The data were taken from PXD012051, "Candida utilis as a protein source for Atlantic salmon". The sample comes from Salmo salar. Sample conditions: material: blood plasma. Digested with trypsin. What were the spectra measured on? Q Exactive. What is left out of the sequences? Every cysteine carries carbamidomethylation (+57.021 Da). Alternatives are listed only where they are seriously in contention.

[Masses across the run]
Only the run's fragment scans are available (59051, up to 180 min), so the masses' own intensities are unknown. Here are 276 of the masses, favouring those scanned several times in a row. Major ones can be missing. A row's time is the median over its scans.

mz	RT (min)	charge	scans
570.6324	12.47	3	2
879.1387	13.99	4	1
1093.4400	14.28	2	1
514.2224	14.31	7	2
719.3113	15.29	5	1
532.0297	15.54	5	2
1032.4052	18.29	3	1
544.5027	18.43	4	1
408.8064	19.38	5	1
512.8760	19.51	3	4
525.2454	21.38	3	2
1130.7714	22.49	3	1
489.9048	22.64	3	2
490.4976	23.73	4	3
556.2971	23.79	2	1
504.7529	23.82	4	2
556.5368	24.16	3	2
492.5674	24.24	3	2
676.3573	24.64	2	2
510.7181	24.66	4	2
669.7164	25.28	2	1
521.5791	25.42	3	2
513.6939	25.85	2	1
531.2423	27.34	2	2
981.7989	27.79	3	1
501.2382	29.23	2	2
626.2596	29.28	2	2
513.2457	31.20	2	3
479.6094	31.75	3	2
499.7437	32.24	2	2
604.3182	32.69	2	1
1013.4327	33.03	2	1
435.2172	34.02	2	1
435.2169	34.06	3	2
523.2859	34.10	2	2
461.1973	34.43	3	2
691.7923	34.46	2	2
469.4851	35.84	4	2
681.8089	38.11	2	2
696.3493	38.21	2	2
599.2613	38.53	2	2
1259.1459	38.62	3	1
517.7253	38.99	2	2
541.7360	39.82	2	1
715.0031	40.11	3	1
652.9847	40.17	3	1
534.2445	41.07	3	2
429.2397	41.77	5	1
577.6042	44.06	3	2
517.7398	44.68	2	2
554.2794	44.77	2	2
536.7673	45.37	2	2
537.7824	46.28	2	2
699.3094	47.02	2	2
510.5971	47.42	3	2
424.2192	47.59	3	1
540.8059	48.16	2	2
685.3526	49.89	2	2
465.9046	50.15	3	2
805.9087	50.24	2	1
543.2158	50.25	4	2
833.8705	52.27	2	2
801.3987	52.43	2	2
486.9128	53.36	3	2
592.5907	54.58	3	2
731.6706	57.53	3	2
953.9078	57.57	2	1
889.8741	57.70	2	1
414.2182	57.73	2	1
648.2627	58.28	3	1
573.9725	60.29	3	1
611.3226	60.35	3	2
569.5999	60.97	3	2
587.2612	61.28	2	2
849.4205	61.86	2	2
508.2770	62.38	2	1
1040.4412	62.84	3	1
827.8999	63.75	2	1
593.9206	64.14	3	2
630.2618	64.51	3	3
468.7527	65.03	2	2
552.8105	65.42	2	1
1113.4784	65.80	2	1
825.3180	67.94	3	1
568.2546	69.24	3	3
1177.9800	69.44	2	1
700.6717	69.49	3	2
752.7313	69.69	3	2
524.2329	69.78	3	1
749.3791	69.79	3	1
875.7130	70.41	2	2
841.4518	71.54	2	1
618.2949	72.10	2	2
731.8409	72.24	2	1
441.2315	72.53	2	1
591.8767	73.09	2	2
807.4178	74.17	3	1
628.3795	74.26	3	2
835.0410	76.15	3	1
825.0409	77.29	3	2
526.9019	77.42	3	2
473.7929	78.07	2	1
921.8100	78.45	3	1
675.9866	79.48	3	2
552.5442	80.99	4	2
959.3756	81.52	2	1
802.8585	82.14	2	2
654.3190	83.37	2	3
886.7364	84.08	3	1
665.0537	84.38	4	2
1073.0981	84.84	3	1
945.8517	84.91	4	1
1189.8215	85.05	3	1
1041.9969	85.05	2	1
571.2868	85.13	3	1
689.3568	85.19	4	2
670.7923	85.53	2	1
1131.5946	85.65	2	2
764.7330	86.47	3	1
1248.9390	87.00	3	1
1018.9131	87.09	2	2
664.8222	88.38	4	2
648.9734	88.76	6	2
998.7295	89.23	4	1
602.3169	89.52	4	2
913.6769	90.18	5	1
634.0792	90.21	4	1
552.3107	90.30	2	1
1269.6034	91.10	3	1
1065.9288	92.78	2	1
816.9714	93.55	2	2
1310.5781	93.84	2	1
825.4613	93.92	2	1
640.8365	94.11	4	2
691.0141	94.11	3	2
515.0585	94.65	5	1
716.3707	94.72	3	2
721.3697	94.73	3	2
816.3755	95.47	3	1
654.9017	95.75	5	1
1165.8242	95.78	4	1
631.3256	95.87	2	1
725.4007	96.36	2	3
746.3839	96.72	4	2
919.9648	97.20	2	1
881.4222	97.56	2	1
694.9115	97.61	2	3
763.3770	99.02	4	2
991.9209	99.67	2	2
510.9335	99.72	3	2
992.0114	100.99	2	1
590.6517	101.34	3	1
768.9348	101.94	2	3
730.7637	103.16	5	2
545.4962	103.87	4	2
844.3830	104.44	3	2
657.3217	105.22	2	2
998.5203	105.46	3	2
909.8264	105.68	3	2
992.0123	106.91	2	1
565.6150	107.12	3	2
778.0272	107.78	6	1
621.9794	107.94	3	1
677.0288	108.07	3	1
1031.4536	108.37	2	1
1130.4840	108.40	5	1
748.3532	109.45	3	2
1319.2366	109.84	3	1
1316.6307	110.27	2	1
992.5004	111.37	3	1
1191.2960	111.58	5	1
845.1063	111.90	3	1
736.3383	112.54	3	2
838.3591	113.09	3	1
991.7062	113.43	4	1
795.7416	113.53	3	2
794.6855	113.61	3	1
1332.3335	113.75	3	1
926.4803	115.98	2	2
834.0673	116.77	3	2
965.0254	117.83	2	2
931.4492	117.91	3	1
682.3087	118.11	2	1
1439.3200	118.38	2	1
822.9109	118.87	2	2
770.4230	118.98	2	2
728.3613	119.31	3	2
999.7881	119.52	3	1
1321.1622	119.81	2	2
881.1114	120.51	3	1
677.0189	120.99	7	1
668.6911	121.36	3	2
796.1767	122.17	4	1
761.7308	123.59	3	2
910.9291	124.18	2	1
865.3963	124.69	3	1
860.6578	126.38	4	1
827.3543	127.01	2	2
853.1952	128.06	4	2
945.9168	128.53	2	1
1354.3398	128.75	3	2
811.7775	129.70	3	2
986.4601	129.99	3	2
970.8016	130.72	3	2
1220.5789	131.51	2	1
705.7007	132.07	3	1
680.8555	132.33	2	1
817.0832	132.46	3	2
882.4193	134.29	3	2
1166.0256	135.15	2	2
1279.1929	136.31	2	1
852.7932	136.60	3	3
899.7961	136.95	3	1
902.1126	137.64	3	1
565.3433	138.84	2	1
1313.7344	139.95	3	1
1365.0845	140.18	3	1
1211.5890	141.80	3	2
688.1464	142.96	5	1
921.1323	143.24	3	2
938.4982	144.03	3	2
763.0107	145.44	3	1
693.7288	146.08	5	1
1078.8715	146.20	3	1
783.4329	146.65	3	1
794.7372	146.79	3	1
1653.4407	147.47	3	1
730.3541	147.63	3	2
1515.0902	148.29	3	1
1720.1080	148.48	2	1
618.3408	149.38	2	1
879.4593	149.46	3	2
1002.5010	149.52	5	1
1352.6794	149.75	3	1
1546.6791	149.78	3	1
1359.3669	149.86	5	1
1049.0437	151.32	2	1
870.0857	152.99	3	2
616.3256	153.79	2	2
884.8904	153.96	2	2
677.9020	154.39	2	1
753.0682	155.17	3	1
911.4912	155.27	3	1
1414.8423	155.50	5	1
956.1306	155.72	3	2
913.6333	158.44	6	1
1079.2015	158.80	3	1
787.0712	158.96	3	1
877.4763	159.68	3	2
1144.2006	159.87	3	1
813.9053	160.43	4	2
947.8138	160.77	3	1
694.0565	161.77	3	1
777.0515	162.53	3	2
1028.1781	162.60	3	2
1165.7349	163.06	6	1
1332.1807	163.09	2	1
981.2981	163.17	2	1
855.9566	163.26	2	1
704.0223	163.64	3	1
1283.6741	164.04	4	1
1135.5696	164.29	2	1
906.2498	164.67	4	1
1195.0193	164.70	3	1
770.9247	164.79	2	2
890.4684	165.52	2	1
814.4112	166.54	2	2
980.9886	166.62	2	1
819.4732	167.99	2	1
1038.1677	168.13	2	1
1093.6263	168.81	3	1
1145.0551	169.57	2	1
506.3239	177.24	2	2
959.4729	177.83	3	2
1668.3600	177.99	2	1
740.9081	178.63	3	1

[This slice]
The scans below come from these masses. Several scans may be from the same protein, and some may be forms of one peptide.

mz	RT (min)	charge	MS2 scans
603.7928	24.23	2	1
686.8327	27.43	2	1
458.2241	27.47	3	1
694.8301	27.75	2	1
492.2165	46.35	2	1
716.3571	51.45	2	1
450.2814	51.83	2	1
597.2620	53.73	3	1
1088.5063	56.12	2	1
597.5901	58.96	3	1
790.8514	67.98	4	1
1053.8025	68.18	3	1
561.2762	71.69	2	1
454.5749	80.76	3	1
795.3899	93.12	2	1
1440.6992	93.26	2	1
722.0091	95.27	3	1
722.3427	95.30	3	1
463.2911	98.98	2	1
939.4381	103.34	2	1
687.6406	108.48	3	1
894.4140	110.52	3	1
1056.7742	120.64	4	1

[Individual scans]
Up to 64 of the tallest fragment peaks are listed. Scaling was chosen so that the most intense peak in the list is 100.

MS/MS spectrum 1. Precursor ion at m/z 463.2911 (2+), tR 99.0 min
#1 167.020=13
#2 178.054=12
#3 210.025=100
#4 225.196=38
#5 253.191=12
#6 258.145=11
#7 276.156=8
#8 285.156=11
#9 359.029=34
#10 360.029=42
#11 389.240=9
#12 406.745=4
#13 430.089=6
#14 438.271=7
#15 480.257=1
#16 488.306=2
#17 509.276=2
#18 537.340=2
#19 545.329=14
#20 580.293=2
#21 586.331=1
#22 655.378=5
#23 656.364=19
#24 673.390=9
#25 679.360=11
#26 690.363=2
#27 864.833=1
Candidate: [Delta:H(2)C(2)]-ILQGVLEK
Confidence: 85%
Competing matches: -
Source protein: Fibrinogen beta chain (LOC106578170, A0A1S3NAJ7)
Peak assignments:
  225.20 a2
  656.36 y6-NH3
  545.33 y5
  253.19 b2
  258.15 y2-H2O
  285.16 int QGV
  673.39 y6
  389.24 y3
  276.16 y2
  438.27 b4
  655.38 y6-H2O
  537.34 b5
  488.31 y4

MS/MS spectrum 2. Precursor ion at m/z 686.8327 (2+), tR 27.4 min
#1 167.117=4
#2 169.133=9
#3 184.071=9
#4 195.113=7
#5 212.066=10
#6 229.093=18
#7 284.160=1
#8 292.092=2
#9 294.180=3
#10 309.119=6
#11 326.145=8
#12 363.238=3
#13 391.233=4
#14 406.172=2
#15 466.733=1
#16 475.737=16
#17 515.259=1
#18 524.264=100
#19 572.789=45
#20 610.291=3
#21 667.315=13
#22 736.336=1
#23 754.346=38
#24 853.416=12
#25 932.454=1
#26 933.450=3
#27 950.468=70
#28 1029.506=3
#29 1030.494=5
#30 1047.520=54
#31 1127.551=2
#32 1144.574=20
Candidate: NNPPPVSGGSQYR
Confidence: 99%
Competing matches: -
Source protein: Fibrinogen beta chain (LOC106578170, A0A1S3NAJ7)
Peak assignments:
  524.26 y10++
  950.47 y9
  1047.52 y10
  572.79 y11++
  754.35 y7
  1144.57 y11
  229.09 b2
  475.74 y9++
  667.32 y6
  853.42 y8
  212.07 b2-NH3
  326.15 b3
  195.11 int PP
  309.12 b3-NH3
  1030.49 y10-NH3
  391.23 int PPPV
  167.12 int PP-CO
  610.29 y5
  1029.51 y10-H2O
  294.18 int PPV
  1127.55 y11-NH3
  406.17 b4-NH3
  466.73 y9-H2O++
  515.26 y10-H2O++
  284.16 int PVS
  736.34 y7-H2O
  932.45 y9-H2O

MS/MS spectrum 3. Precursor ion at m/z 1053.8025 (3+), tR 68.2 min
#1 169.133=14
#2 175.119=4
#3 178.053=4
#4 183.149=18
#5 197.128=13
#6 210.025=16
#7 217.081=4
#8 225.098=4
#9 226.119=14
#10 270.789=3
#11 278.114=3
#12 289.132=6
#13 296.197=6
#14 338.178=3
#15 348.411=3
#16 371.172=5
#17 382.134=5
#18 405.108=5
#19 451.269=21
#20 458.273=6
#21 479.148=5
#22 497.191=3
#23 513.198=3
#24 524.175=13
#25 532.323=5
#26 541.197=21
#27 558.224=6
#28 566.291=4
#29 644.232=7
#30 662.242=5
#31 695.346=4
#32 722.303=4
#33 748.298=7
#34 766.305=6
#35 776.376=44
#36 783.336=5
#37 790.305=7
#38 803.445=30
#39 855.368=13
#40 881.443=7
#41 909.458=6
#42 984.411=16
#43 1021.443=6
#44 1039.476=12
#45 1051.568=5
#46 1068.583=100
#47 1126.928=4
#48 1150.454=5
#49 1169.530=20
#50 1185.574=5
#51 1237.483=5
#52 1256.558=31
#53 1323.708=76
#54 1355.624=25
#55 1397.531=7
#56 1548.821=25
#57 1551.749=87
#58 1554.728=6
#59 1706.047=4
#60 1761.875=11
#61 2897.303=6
Candidate: DECKEQCTVSCPIPVVSGKECEDIYR with an M+1 precursor
Confidence: 99%
Competing matches: -
Source protein: a variant or close relative of Fibrinogen beta chain (LOC106578170, A0A1S3NAJ7)
Peak assignments:
  1551.75 y13
  776.38 y13++
  1256.56 y10
  1355.62 y11
  451.27 y3
  1169.53 y9
  984.41 y7
  169.13 int PV-CO
  197.13 int PV
  855.37 y6
  1761.88 y15
  790.31 b6
  644.23 b5-H2O
  881.44 y15++
  1397.53 b11
  296.20 int PVV
  289.13 int CK
  2897.30 y24-NH3
  1150.45 b9
  371.17 int CPI
  662.24 b5
  405.11 b3
  1237.48 b10
  566.29 y4
  175.12 y1
  217.08 a2
  695.35 y5
  338.18 y2

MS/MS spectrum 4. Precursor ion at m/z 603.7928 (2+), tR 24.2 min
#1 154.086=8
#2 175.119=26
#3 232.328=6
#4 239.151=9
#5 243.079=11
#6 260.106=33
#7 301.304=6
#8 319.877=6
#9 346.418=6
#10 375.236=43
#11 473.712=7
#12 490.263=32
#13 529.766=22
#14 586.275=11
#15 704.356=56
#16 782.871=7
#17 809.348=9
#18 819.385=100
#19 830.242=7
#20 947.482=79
Candidate: MQKDVDDLSR
Confidence: 99%
Competing matches: -
Source protein: Fibrinogen beta chain (LOC106578170, A0A1S3NAJ7)
Peak assignments:
  819.39 y7
  947.48 y8
  704.36 y6
  375.24 y3
  260.11 b2
  490.26 y4
  175.12 y1
  529.77 y9-NH3++
  243.08 b2-NH3

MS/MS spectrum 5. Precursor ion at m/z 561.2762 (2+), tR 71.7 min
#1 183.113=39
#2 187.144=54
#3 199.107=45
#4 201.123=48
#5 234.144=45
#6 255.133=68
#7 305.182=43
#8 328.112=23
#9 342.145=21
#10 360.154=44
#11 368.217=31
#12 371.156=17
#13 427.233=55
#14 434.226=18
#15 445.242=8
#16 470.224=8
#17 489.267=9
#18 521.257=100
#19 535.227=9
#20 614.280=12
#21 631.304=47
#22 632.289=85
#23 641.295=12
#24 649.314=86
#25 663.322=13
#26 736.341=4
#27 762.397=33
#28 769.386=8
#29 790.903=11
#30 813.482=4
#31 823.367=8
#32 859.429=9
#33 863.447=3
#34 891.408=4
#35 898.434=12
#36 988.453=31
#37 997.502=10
Candidate: [Gln->pyro-Glu]-QFTIQSEASK
Confidence: 99%
Competing matches: -
Source protein: a variant or close relative of Fibrinogen beta chain (LOC106578170, A0A1S3NAJ7)
Peak assignments:
  521.26 y5
  649.31 y6
  632.29 y6-NH3
  631.30 y6-H2O
  234.14 y2
  360.15 b3
  305.18 y3
  762.40 y7
  342.15 b3-H2O
  434.23 y4
  863.45 y8

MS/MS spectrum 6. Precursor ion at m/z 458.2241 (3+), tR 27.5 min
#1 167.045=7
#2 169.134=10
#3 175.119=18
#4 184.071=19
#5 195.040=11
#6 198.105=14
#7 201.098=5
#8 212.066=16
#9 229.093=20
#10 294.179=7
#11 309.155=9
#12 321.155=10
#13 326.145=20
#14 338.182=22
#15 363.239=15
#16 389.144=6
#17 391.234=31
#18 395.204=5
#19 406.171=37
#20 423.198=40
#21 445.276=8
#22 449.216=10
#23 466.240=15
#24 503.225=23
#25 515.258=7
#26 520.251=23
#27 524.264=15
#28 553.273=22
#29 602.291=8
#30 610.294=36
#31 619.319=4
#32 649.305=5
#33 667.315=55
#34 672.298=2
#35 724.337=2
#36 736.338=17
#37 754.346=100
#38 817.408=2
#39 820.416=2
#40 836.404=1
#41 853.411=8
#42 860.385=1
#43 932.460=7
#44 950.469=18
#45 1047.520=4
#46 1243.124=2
The same neutral mass as scan 2, in a different charge state and at about the same time. Shared peaks include that scan's b3, y5, y6, y7, y8, y9, y10 and y10++.
Candidate: NNPPPVSGGSQYR
Confidence: 99%
Competing matches: -
Source protein: Fibrinogen beta chain (LOC106578170, A0A1S3NAJ7)
Peak assignments:
  754.35 y7
  667.32 y6
  423.20 b4
  406.17 b4-NH3
  610.29 y5
  391.23 int PPPV
  520.25 b5
  503.23 b5-NH3
  553.27 y4
  338.18 y2
  326.15 b3
  229.09 b2
  175.12 y1
  950.47 y9
  736.34 y7-H2O
  212.07 b2-NH3
  466.24 y3
  524.26 y10++
  449.22 y3-NH3
  321.16 y2-NH3
  309.16 int NPP
  602.29 b6-NH3
  853.41 y8
  515.26 y10-H2O++
  294.18 int PPV
  932.46 y9-H2O
  395.20 a4
  201.10 a2
  649.31 y6-H2O
  619.32 b6
  1047.52 y10

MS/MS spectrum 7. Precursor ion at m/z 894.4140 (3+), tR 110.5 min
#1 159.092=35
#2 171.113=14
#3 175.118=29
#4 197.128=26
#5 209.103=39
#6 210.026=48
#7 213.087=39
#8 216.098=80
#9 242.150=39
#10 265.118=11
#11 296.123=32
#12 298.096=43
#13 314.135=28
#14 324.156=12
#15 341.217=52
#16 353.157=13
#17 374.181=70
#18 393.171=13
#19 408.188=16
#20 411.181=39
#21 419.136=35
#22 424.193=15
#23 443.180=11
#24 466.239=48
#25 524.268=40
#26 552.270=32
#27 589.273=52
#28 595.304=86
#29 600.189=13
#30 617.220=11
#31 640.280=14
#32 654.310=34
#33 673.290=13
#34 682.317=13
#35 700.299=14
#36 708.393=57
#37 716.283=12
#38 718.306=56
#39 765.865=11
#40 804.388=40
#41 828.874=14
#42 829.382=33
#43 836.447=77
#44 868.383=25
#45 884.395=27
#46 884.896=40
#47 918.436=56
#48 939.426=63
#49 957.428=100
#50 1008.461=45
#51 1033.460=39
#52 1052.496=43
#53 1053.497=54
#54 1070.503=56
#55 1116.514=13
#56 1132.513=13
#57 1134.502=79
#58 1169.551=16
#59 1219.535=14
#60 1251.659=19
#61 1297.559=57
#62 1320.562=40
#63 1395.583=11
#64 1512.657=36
Candidate: QLVSNENGDLVSQYTDSLESQHAF
Confidence: 99%
Competing matches: -
Source protein: Fibrinogen beta chain (LOC106578170, A0A1S3NAJ7)
Peak assignments:
  957.43 b9
  216.10 int SQ
  1134.50 y10
  374.18 y3
  939.43 b9-H2O
  1297.56 y11
  918.44 y8
  718.31 y6
  1070.50 b10
  1053.50 b10-NH3
  341.22 b3
  589.27 y5
  1052.50 b10-H2O
  209.10 int HA
  1033.46 y9
  242.15 b2
  1512.66 y13
  654.31 b6-NH3
  424.19 int SQHA
  700.30 y6-H2O
  640.28 y11-H2O++
  1116.51 y10-H2O
  353.16 int SQH
  265.12 int YT

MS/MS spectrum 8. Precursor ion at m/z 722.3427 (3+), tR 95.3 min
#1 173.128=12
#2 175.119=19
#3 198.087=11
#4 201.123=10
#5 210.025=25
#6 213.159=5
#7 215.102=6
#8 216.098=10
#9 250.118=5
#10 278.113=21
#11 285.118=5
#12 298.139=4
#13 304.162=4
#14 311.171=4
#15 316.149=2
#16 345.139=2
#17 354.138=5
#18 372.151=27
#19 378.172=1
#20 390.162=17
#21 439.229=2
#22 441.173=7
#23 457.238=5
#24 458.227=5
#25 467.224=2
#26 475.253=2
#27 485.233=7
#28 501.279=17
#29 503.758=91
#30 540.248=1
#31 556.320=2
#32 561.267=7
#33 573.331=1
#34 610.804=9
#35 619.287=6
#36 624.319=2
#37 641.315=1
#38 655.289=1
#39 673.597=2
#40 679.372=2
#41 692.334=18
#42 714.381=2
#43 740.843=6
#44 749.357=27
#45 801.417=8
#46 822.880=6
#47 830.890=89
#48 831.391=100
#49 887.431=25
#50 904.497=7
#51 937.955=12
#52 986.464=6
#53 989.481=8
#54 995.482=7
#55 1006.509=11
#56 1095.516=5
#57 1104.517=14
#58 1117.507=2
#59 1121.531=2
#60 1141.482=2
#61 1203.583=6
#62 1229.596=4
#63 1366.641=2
Candidate: SSNTIYNYVDGMSSALRER with an M+2 precursor
Confidence: 99%
Competing matches: -
Source protein: Fibrinogen beta chain (LOC106578170, A0A1S3NAJ7)
Peak assignments:
  831.39 y14++ isotope
  503.76 y9++
  830.89 y14++
  372.15 b4-H2O
  749.36 y13++
  887.43 y15++
  278.11 int YN
  175.12 y1
  692.33 y12++
  390.16 b4
  1104.52 y10-NH3
  937.96 y16++
  198.09 int NT-H2O
  1006.51 y9
  216.10 int NT
  610.80 y11++
  801.42 y7-NH3
  989.48 y9-NH3
  561.27 y10++
  441.17 int YNY
  485.23 b5-H2O
  740.84 y13-NH3++
  986.46 y17-NH3++
  1203.58 y11-NH3
  215.10 int VD
  250.12 int YN-CO
  304.16 y2
  714.38 y6-NH3
  1121.53 y10
  1366.64 y12-NH3
  556.32 y4-NH3
  540.25 int YNYV

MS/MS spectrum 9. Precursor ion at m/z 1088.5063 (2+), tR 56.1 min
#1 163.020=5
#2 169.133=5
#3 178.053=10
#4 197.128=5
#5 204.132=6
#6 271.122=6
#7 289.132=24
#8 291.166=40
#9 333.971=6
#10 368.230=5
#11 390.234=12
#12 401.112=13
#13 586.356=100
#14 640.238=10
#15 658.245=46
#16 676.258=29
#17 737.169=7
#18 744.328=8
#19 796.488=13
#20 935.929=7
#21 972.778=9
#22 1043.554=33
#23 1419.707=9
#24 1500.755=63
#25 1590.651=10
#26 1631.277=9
Candidate: EECKEPCTVSCPIPVVSGK
Confidence: 90%
Competing matches: -
Source protein: Fibrinogen beta chain (LOC106578170, A0A1S3NAJ7)
Peak assignments:
  586.36 y6
  1500.76 y14
  658.25 b5-H2O
  291.17 y3
  1043.55 y10
  676.26 b5
  289.13 int CK
  401.11 b3-H2O
  796.49 y8
  390.23 y4
  1590.65 b13
  204.13 y2
  197.13 int PV
  169.13 int PV-CO

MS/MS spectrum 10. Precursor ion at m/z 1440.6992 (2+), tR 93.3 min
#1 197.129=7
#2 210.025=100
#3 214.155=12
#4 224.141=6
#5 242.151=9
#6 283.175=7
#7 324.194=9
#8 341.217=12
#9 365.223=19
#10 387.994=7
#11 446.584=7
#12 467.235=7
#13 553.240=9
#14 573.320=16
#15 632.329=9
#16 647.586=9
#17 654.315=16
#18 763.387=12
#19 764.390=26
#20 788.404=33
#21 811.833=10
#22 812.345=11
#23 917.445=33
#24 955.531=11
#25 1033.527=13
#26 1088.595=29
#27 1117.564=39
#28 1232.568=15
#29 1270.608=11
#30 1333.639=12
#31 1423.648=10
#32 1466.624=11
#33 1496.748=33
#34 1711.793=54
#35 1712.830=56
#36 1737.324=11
Against scan 7, the neutral mass is about 199.16 Da heavier. Recurring here: scan 7's b2 and b3. Moved by the same mass: scan 7's y10 to 1333.64 (y12 here), y13 to 1711.79 (y15 here).
Candidate: QLVSNENGDLVSQYTDSLESQHAFAK
Confidence: 90%
Competing matches: -
Source protein: Fibrinogen beta chain (LOC106578170, A0A1S3NAJ7)
Peak assignments:
  1711.79 y15
  1117.56 y10
  788.40 y7
  917.45 y8
  365.22 y3
  654.32 b6-NH3
  573.32 y5
  1232.57 y11
  214.16 a2
  1333.64 y12
  341.22 b3
  324.19 b3-NH3
  242.15 b2
  224.14 b2-H2O

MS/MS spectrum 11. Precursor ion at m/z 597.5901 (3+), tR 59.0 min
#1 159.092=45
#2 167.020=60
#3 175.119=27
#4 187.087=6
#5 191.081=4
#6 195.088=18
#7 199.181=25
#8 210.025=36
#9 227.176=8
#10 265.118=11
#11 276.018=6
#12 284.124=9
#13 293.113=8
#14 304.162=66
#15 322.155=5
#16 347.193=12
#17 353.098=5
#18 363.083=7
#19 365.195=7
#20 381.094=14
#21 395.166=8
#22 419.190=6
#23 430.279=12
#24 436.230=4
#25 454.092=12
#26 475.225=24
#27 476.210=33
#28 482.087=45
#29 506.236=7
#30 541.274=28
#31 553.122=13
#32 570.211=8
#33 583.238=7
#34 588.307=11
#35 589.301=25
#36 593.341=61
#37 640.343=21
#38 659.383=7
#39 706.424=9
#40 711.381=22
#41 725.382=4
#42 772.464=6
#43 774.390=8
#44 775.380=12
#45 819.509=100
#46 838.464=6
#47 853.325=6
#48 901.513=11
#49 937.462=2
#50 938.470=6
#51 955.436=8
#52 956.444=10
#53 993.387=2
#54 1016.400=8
Candidate: GHCNTPGEYWLGN[Deamidated]ER
Confidence: 99%
Competing matches: -
Source protein: a variant or close relative of Fibrinogen beta chain (LOC106578170, A0A1S3NAJ7)
Peak assignments:
  304.16 y2
  159.09 immonium W
  476.21 y4
  175.12 y1
  589.30 y5
  195.09 b2
  775.38 y6
  284.12 int PGE
  570.21 b5
  1016.40 b9
  853.33 b8
  419.19 y3

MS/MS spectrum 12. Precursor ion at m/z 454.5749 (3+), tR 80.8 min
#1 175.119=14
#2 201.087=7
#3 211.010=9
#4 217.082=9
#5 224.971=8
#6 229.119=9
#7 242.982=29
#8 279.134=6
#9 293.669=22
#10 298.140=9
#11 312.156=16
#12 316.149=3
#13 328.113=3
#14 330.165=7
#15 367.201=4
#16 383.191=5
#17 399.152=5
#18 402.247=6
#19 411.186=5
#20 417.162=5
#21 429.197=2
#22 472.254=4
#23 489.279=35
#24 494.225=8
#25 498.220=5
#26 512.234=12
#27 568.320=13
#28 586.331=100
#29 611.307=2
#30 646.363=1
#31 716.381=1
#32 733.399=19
Candidate: EAIDTVFPSNIR
Confidence: 99%
Competing matches: -
Source protein: Fibrinogen beta chain (LOC106578170, A0A1S3NAJ7)
Peak assignments:
  586.33 y5
  489.28 y4
  293.67 y5++
  733.40 y6
  312.16 int IDT-H2O
  175.12 y1
  568.32 y5-H2O
  512.23 b5-H2O
  229.12 int ID
  217.08 int DT
  298.14 int DTV-H2O
  201.09 b2
  330.17 int IDT
  402.25 y3
  411.19 b4-H2O
  472.25 y4-NH3
  367.20 y6++
  316.15 int DTV
  429.20 b4
  611.31 b6-H2O

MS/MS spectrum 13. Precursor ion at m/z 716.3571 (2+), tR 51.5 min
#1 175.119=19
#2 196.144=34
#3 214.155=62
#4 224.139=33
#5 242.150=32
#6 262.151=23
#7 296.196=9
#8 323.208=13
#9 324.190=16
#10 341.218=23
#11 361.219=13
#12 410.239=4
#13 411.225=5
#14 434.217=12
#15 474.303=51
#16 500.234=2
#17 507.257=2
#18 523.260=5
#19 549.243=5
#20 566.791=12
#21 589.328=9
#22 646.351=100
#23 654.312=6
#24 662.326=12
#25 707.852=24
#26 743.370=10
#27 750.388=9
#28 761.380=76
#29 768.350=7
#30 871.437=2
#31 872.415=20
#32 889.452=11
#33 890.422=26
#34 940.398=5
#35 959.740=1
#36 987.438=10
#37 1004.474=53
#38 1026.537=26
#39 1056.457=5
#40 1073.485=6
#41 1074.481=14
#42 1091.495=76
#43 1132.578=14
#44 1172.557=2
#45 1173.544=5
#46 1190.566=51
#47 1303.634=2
Candidate: QLVSNEN[Deamidated]GDLVSR
Confidence: 99%
Competing matches: -
Source protein: a variant or close relative of Fibrinogen beta chain (LOC106578170, A0A1S3NAJ7)
Peak assignments:
  646.35 y6
  1091.50 y10
  761.38 y7
  214.16 a2
  474.30 y4
  1190.57 y11
  224.14 b2-H2O
  242.15 b2
  890.42 y8
  341.22 b3
  262.15 y2
  872.42 y8-H2O
  175.12 y1
  324.19 b3-NH3
  361.22 y3
  323.21 b3-H2O
  987.44 y9-NH3
  743.37 y7-H2O
  589.33 y5
  768.35 b7-H2O
  654.31 b6-NH3
  1073.49 y10-H2O
  1173.54 y11-NH3
  940.40 b9-H2O
  411.23 b4-NH3
  410.24 b4-H2O
  1172.56 y11-H2O

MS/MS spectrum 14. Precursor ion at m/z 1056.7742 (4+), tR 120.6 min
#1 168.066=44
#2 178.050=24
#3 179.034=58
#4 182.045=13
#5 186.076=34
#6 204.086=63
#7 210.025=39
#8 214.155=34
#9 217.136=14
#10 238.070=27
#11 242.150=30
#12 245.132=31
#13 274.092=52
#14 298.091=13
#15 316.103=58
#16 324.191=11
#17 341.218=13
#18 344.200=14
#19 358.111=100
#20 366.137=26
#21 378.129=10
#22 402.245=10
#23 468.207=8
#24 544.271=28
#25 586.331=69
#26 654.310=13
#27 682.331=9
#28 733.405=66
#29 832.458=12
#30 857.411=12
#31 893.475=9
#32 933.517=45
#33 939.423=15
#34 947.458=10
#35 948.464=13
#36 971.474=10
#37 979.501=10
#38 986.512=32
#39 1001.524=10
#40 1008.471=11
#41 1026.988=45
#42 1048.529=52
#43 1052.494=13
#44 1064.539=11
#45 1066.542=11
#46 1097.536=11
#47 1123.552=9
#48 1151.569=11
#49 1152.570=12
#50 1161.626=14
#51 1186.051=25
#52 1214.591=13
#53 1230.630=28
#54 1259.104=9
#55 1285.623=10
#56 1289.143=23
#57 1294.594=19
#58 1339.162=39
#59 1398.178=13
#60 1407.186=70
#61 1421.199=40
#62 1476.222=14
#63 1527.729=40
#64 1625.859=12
Candidate: QLVSNENGDLVSQYTDSLESQHAFAKEAIDTVFPSNIR with an M+1 precursor
Confidence: 85%
Competing matches: -
Source protein: Fibrinogen beta chain (LOC106578170, A0A1S3NAJ7)
Peak assignments:
  586.33 y5
  733.41 y6
  1048.53 y9
  933.52 y8
  1527.73 y27++
  214.16 a2
  242.15 b2
  1230.63 y22++
  939.42 b9-H2O
  1161.63 y10
  341.22 b3
  654.31 b6-NH3
  1052.49 b10-H2O
  832.46 y7
  1152.57 b11-H2O isotope
  324.19 b3-NH3
  1151.57 b11-H2O
  402.25 y3

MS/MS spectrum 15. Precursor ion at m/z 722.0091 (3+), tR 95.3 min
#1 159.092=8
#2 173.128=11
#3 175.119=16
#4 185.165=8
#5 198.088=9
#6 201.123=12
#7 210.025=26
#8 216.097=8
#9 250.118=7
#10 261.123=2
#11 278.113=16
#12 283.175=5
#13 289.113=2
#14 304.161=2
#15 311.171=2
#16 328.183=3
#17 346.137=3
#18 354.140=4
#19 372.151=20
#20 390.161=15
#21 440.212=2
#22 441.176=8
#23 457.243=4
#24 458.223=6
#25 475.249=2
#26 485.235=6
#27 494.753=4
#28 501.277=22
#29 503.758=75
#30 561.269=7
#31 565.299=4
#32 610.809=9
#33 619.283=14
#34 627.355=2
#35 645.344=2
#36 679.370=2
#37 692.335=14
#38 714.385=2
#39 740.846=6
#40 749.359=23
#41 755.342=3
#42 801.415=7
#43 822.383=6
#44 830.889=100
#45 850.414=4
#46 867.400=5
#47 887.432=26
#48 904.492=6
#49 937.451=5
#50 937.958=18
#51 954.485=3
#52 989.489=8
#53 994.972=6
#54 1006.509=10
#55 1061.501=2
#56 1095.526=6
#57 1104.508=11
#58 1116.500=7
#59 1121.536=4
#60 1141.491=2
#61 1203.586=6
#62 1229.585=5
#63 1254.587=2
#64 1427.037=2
Candidate: SSNTIYNYVDGMSSALRER with an M+1 precursor
Confidence: 99%
Competing matches: -
Source protein: Fibrinogen beta chain (LOC106578170, A0A1S3NAJ7)
Peak assignments:
  830.89 y14++
  503.76 y9++
  887.43 y15++
  749.36 y13++
  372.15 b4-H2O
  937.96 y16++
  175.12 y1
  278.11 int YN
  390.16 b4
  692.34 y12++
  1104.51 y10-NH3
  1006.51 y9
  198.09 int NT-H2O
  610.81 y11++
  989.49 y9-NH3
  216.10 int NT
  441.18 int YNY
  250.12 int YN-CO
  801.42 y7-NH3
  561.27 y10++
  740.85 y13-NH3++
  1203.59 y11-NH3
  822.38 y14-NH3++
  485.24 b5-H2O
  1121.54 y10
  494.75 y9-H2O++
  304.16 y2
  627.36 y5-NH3
  475.25 y8++
  289.11 b3
  714.39 y6-NH3

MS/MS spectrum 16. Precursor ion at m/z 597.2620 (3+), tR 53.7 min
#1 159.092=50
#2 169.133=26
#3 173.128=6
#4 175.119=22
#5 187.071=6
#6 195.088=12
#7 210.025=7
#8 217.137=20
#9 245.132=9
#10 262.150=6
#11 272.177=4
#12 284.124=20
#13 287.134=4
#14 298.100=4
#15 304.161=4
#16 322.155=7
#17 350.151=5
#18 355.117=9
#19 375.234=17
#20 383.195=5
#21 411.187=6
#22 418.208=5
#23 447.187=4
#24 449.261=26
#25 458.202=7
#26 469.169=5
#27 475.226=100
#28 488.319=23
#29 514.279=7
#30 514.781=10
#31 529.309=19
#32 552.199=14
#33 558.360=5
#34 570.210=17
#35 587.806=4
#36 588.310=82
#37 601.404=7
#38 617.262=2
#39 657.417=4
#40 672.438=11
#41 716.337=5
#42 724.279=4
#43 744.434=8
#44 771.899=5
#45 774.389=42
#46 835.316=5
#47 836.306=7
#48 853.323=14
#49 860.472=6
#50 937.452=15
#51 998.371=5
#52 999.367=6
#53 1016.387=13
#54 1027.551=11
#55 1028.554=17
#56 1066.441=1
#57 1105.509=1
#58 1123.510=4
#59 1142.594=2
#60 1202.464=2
Compared with scan 11, the neutral mass is about 0.98 Da lighter. Recurring here: that scan's b2, b5, b8, b9, y1 and y2. Moved by the same mass: scan 11's y3 to 418.21, y4 to 475.23, y5 to 588.31, y6 to 774.39.
Candidate: GHCNTPGEYWLGNER
Confidence: 99%
Competing matches: -
Source protein: a variant or close relative of Fibrinogen beta chain (LOC106578170, A0A1S3NAJ7)
Peak assignments:
  475.23 y4
  588.31 y5
  159.09 immonium W
  774.39 y6
  175.12 y1
  284.12 int PGE
  570.21 b5
  937.45 y7
  552.20 b5-H2O
  853.32 b8
  1016.39 b9
  195.09 b2
  355.12 b3
  836.31 b8-NH3
  458.20 y4-NH3
  322.16 int YW-CO
  187.07 int GE
  999.37 b9-NH3
  350.15 int YW
  418.21 y3
  998.37 b9-H2O
  835.32 b8-H2O
  447.19 int PGEY
  724.28 b7
  287.13 y2-NH3
  304.16 y2
  1123.51 y9
  1202.46 b10
  1105.51 y9-H2O
Probable co-eluting peptide: LMLGETNPADSKPGSIR/3 at m/z 595.98, with b2 245.13, y3 375.23, y5 529.31, y7 744.43, y10 1027.55

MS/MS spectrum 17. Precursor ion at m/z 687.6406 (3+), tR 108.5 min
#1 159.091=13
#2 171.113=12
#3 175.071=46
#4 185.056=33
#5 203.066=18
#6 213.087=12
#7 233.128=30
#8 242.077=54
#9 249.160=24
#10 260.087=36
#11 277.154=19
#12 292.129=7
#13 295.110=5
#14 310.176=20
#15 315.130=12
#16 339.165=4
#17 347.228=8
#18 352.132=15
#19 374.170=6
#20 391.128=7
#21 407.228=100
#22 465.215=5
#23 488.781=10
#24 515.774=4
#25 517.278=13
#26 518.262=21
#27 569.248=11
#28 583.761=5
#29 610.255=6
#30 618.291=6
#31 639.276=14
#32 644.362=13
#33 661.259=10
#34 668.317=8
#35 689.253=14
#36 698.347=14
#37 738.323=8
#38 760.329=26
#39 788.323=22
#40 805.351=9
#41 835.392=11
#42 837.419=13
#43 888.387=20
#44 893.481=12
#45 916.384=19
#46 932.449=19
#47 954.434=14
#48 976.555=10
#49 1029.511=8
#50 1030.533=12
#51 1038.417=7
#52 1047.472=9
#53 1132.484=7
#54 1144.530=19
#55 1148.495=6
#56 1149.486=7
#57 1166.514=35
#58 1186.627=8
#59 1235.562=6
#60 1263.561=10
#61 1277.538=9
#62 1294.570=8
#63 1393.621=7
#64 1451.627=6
Candidate: unassigned

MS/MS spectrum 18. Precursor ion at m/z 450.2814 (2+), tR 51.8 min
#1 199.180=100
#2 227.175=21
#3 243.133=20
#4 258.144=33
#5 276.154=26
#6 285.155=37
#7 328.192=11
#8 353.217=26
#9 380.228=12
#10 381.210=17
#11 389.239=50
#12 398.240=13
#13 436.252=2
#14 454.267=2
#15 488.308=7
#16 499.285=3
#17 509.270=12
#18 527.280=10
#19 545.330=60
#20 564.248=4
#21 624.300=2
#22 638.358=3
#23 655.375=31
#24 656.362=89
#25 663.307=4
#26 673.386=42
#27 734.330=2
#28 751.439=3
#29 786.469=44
Relative to scan 1, the neutral mass is about 26.02 Da lighter. Shared peaks include scan 1's y2, y3, y4, y5 and y6. Shifted by that mass: scan 1's b2 to 227.18.
Candidate: ILQGVLEK
Confidence: 99%
Competing matches: -
Source protein: Fibrinogen beta chain (LOC106578170, A0A1S3NAJ7)
Peak assignments:
  199.18 a2
  656.36 y6-NH3
  545.33 y5
  389.24 y3
  786.47 y7
  673.39 y6
  285.16 int QGV
  258.14 y2-H2O
  655.38 y6-H2O
  276.15 y2
  227.18 b2
  243.13 int LE
  398.24 int LQGV
  328.19 y6-H2O++
  488.31 y4

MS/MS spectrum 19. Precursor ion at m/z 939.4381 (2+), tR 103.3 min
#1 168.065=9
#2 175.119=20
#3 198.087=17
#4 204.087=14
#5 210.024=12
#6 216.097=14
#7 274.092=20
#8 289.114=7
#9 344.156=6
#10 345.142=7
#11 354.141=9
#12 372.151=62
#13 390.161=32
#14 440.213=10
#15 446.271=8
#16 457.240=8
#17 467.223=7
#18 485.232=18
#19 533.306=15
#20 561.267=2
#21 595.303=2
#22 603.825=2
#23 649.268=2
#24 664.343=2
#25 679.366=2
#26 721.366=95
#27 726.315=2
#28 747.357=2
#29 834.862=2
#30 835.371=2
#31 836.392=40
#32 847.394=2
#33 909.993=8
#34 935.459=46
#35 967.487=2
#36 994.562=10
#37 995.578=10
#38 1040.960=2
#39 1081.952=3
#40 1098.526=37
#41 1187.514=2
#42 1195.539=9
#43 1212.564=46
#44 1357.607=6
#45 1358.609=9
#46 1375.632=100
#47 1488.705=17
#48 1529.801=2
Candidate: SSNTIYNYVDGMSSALR
Confidence: 99%
Competing matches: -
Source protein: Fibrinogen beta chain (LOC106578170, A0A1S3NAJ7)
Peak assignments:
  1375.63 y12
  721.37 y7
  372.15 b4-H2O
  935.46 y9
  1212.56 y11
  836.39 y8
  1098.53 y10
  390.16 b4
  175.12 y1
  485.23 b5-H2O
  1488.71 y13
  198.09 int NT-H2O
  533.31 y5
  216.10 int NT
  1358.61 y12-NH3
  1195.54 y11-NH3
  446.27 y4
  289.11 b3
  1357.61 y12-H2O
  664.34 y6

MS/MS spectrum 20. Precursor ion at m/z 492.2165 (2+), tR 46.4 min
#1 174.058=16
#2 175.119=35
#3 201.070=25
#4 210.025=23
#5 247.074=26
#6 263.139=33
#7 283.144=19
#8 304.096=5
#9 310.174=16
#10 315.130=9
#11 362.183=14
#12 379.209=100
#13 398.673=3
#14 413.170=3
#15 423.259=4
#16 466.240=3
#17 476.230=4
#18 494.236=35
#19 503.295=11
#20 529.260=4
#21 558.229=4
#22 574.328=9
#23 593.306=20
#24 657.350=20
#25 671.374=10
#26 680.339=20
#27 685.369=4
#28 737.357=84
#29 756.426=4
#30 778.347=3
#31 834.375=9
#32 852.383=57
Candidate: MDGSVDFGR
Confidence: 99%
Competing matches: -
Source protein: a variant or close relative of Fibrinogen beta chain (LOC106578170, A0A1S3NAJ7)
Peak assignments:
  379.21 y3
  737.36 y7
  852.38 y8
  494.24 y4
  175.12 y1
  247.07 b2
  680.34 y6
  593.31 y5
  362.18 y3-NH3
  834.38 y8-H2O
  304.10 b3
  476.23 y4-H2O

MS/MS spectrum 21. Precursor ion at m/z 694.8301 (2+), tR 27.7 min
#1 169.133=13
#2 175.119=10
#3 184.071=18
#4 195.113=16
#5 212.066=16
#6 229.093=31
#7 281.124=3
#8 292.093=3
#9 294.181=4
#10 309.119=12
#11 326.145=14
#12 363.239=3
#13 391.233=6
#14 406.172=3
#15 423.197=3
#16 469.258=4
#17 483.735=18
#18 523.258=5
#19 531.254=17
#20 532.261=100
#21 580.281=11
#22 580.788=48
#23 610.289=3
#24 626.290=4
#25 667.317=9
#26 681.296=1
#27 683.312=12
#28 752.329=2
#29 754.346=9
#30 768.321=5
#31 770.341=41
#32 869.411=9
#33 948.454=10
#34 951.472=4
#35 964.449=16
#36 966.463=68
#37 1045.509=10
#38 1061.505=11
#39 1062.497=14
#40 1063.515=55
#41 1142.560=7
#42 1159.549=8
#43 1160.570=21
Candidate: unknown

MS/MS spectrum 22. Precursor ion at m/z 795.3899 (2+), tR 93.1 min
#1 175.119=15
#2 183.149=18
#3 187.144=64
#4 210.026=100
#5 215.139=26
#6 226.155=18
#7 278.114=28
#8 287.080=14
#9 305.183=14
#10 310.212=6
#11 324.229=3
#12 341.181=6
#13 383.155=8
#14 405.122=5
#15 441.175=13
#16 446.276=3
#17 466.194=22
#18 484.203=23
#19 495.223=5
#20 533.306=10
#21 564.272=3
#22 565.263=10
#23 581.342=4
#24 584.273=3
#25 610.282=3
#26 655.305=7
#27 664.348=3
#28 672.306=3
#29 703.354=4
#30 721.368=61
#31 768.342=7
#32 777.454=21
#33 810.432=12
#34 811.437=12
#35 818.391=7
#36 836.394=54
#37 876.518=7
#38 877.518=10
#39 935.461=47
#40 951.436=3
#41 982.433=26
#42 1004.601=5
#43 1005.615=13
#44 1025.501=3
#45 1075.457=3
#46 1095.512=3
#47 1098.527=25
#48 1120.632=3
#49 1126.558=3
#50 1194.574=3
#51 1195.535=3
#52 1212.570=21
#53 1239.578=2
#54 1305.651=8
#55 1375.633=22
Relative to scan 19, this peptide measures about 288.10 Da lighter. The peaks in common include that scan's y5, y6, y7, y8, y9, y10, y11 and y12.
Candidate: TIYNYVDGMSSALR
Confidence: 99%
Competing matches: -
Source protein: Fibrinogen beta chain (LOC106578170, A0A1S3NAJ7)
Peak assignments:
  187.14 a2
  721.37 y7
  836.39 y8
  935.46 y9
  278.11 int YN
  215.14 b2
  1098.53 y10
  1375.63 y12
  1212.57 y11
  175.12 y1
  441.18 int YNY
  533.31 y5
  818.39 y8-H2O
  655.31 b5
  703.35 y7-H2O
  1195.54 y11-NH3
  664.35 y6
  446.28 y4

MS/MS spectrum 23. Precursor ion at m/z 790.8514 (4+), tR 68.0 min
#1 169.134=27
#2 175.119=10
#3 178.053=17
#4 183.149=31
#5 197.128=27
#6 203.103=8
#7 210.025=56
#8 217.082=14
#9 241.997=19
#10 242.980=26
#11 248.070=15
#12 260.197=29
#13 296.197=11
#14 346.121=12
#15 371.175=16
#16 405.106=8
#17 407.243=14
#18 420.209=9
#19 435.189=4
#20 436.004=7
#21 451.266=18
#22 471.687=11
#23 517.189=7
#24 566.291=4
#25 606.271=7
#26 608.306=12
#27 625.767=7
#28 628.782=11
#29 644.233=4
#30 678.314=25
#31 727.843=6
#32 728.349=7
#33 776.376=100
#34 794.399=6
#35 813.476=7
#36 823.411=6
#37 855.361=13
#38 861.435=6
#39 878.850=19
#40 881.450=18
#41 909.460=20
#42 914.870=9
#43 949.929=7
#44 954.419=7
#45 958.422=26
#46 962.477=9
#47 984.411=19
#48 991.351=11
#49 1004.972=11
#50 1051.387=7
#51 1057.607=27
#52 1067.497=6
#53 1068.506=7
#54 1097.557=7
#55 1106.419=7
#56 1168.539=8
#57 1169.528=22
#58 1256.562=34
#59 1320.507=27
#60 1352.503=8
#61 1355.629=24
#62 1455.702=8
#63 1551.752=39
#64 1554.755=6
Candidate: DECKEQCTVSCPIPVVSGKECEDIYR with an M+2 precursor
Confidence: 95%
Competing matches: -
Source protein: a variant or close relative of Fibrinogen beta chain (LOC106578170, A0A1S3NAJ7)
Peak assignments:
  776.38 y13++
  1551.75 y13
  1256.56 y10
  678.31 y11++
  1355.63 y11
  1169.53 y9
  984.41 y7
  451.27 y3
  881.45 y15++
  371.18 int CPI
  217.08 a2
  855.36 y6
  296.20 int PVV
  628.78 y10++
  1004.97 y17++
  175.12 y1
  405.11 b3
  728.35 y12++ isotope
  517.19 b8-H2O++
  1051.39 b8
  727.84 y12++
  566.29 y4
  644.23 b5-H2O

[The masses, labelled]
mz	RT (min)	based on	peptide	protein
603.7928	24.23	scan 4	MQKDVDDLSR	Fibrinogen beta chain (A0A1S3NAJ7)
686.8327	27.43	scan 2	NNPPPVSGGSQYR	Fibrinogen beta chain (A0A1S3NAJ7)
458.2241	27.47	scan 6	NNPPPVSGGSQYR	Fibrinogen beta chain (A0A1S3NAJ7)
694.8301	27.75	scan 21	unknown	-
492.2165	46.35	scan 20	MDGSVDFGR	a variant or close relative of Fibrinogen beta chain (A0A1S3NAJ7)
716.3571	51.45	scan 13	QLVSNEN[Deamidated]GDLVSR	a variant or close relative of Fibrinogen beta chain (A0A1S3NAJ7)
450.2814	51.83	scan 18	ILQGVLEK	Fibrinogen beta chain (A0A1S3NAJ7)
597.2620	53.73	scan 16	GHCNTPGEYWLGNER	a variant or close relative of Fibrinogen beta chain (A0A1S3NAJ7)
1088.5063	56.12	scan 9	EECKEPCTVSCPIPVVSGK	Fibrinogen beta chain (A0A1S3NAJ7)
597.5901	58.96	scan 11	GHCNTPGEYWLGN[Deamidated]ER	a variant or close relative of Fibrinogen beta chain (A0A1S3NAJ7)
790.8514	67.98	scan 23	DECKEQCTVSCPIPVVSGKECEDIYR with an M+2 precursor	a variant or close relative of Fibrinogen beta chain (A0A1S3NAJ7)
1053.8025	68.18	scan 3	DECKEQCTVSCPIPVVSGKECEDIYR with an M+1 precursor	a variant or close relative of Fibrinogen beta chain (A0A1S3NAJ7)
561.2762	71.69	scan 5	[Gln->pyro-Glu]-QFTIQSEASK	a variant or close relative of Fibrinogen beta chain (A0A1S3NAJ7)
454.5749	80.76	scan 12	EAIDTVFPSNIR	Fibrinogen beta chain (A0A1S3NAJ7)
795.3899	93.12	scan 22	TIYNYVDGMSSALR	Fibrinogen beta chain (A0A1S3NAJ7)
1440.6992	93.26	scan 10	QLVSNENGDLVSQYTDSLESQHAFAK	Fibrinogen beta chain (A0A1S3NAJ7)
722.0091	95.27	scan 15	SSNTIYNYVDGMSSALRER with an M+1 precursor	Fibrinogen beta chain (A0A1S3NAJ7)
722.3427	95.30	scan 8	SSNTIYNYVDGMSSALRER with an M+2 precursor	Fibrinogen beta chain (A0A1S3NAJ7)
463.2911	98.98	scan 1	[Delta:H(2)C(2)]-ILQGVLEK	Fibrinogen beta chain (A0A1S3NAJ7)
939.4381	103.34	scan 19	SSNTIYNYVDGMSSALR	Fibrinogen beta chain (A0A1S3NAJ7)
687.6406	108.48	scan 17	unknown	-
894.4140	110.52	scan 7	QLVSNENGDLVSQYTDSLESQHAF	Fibrinogen beta chain (A0A1S3NAJ7)
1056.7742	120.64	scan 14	QLVSNENGDLVSQYTDSLESQHAFAKEAIDTVFPSNIR with an M+1 precursor	Fibrinogen beta chain (A0A1S3NAJ7)

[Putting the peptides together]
- Scans 1, 2, 3, 4, 5, 6, 7, 8, 9, 10, 11, 12, 13, 14, 15, 16, 18, 19, 20, 22 and 23: 16 peptides of Fibrinogen beta chain (LOC106578170, A0A1S3NAJ7) or of its close relatives.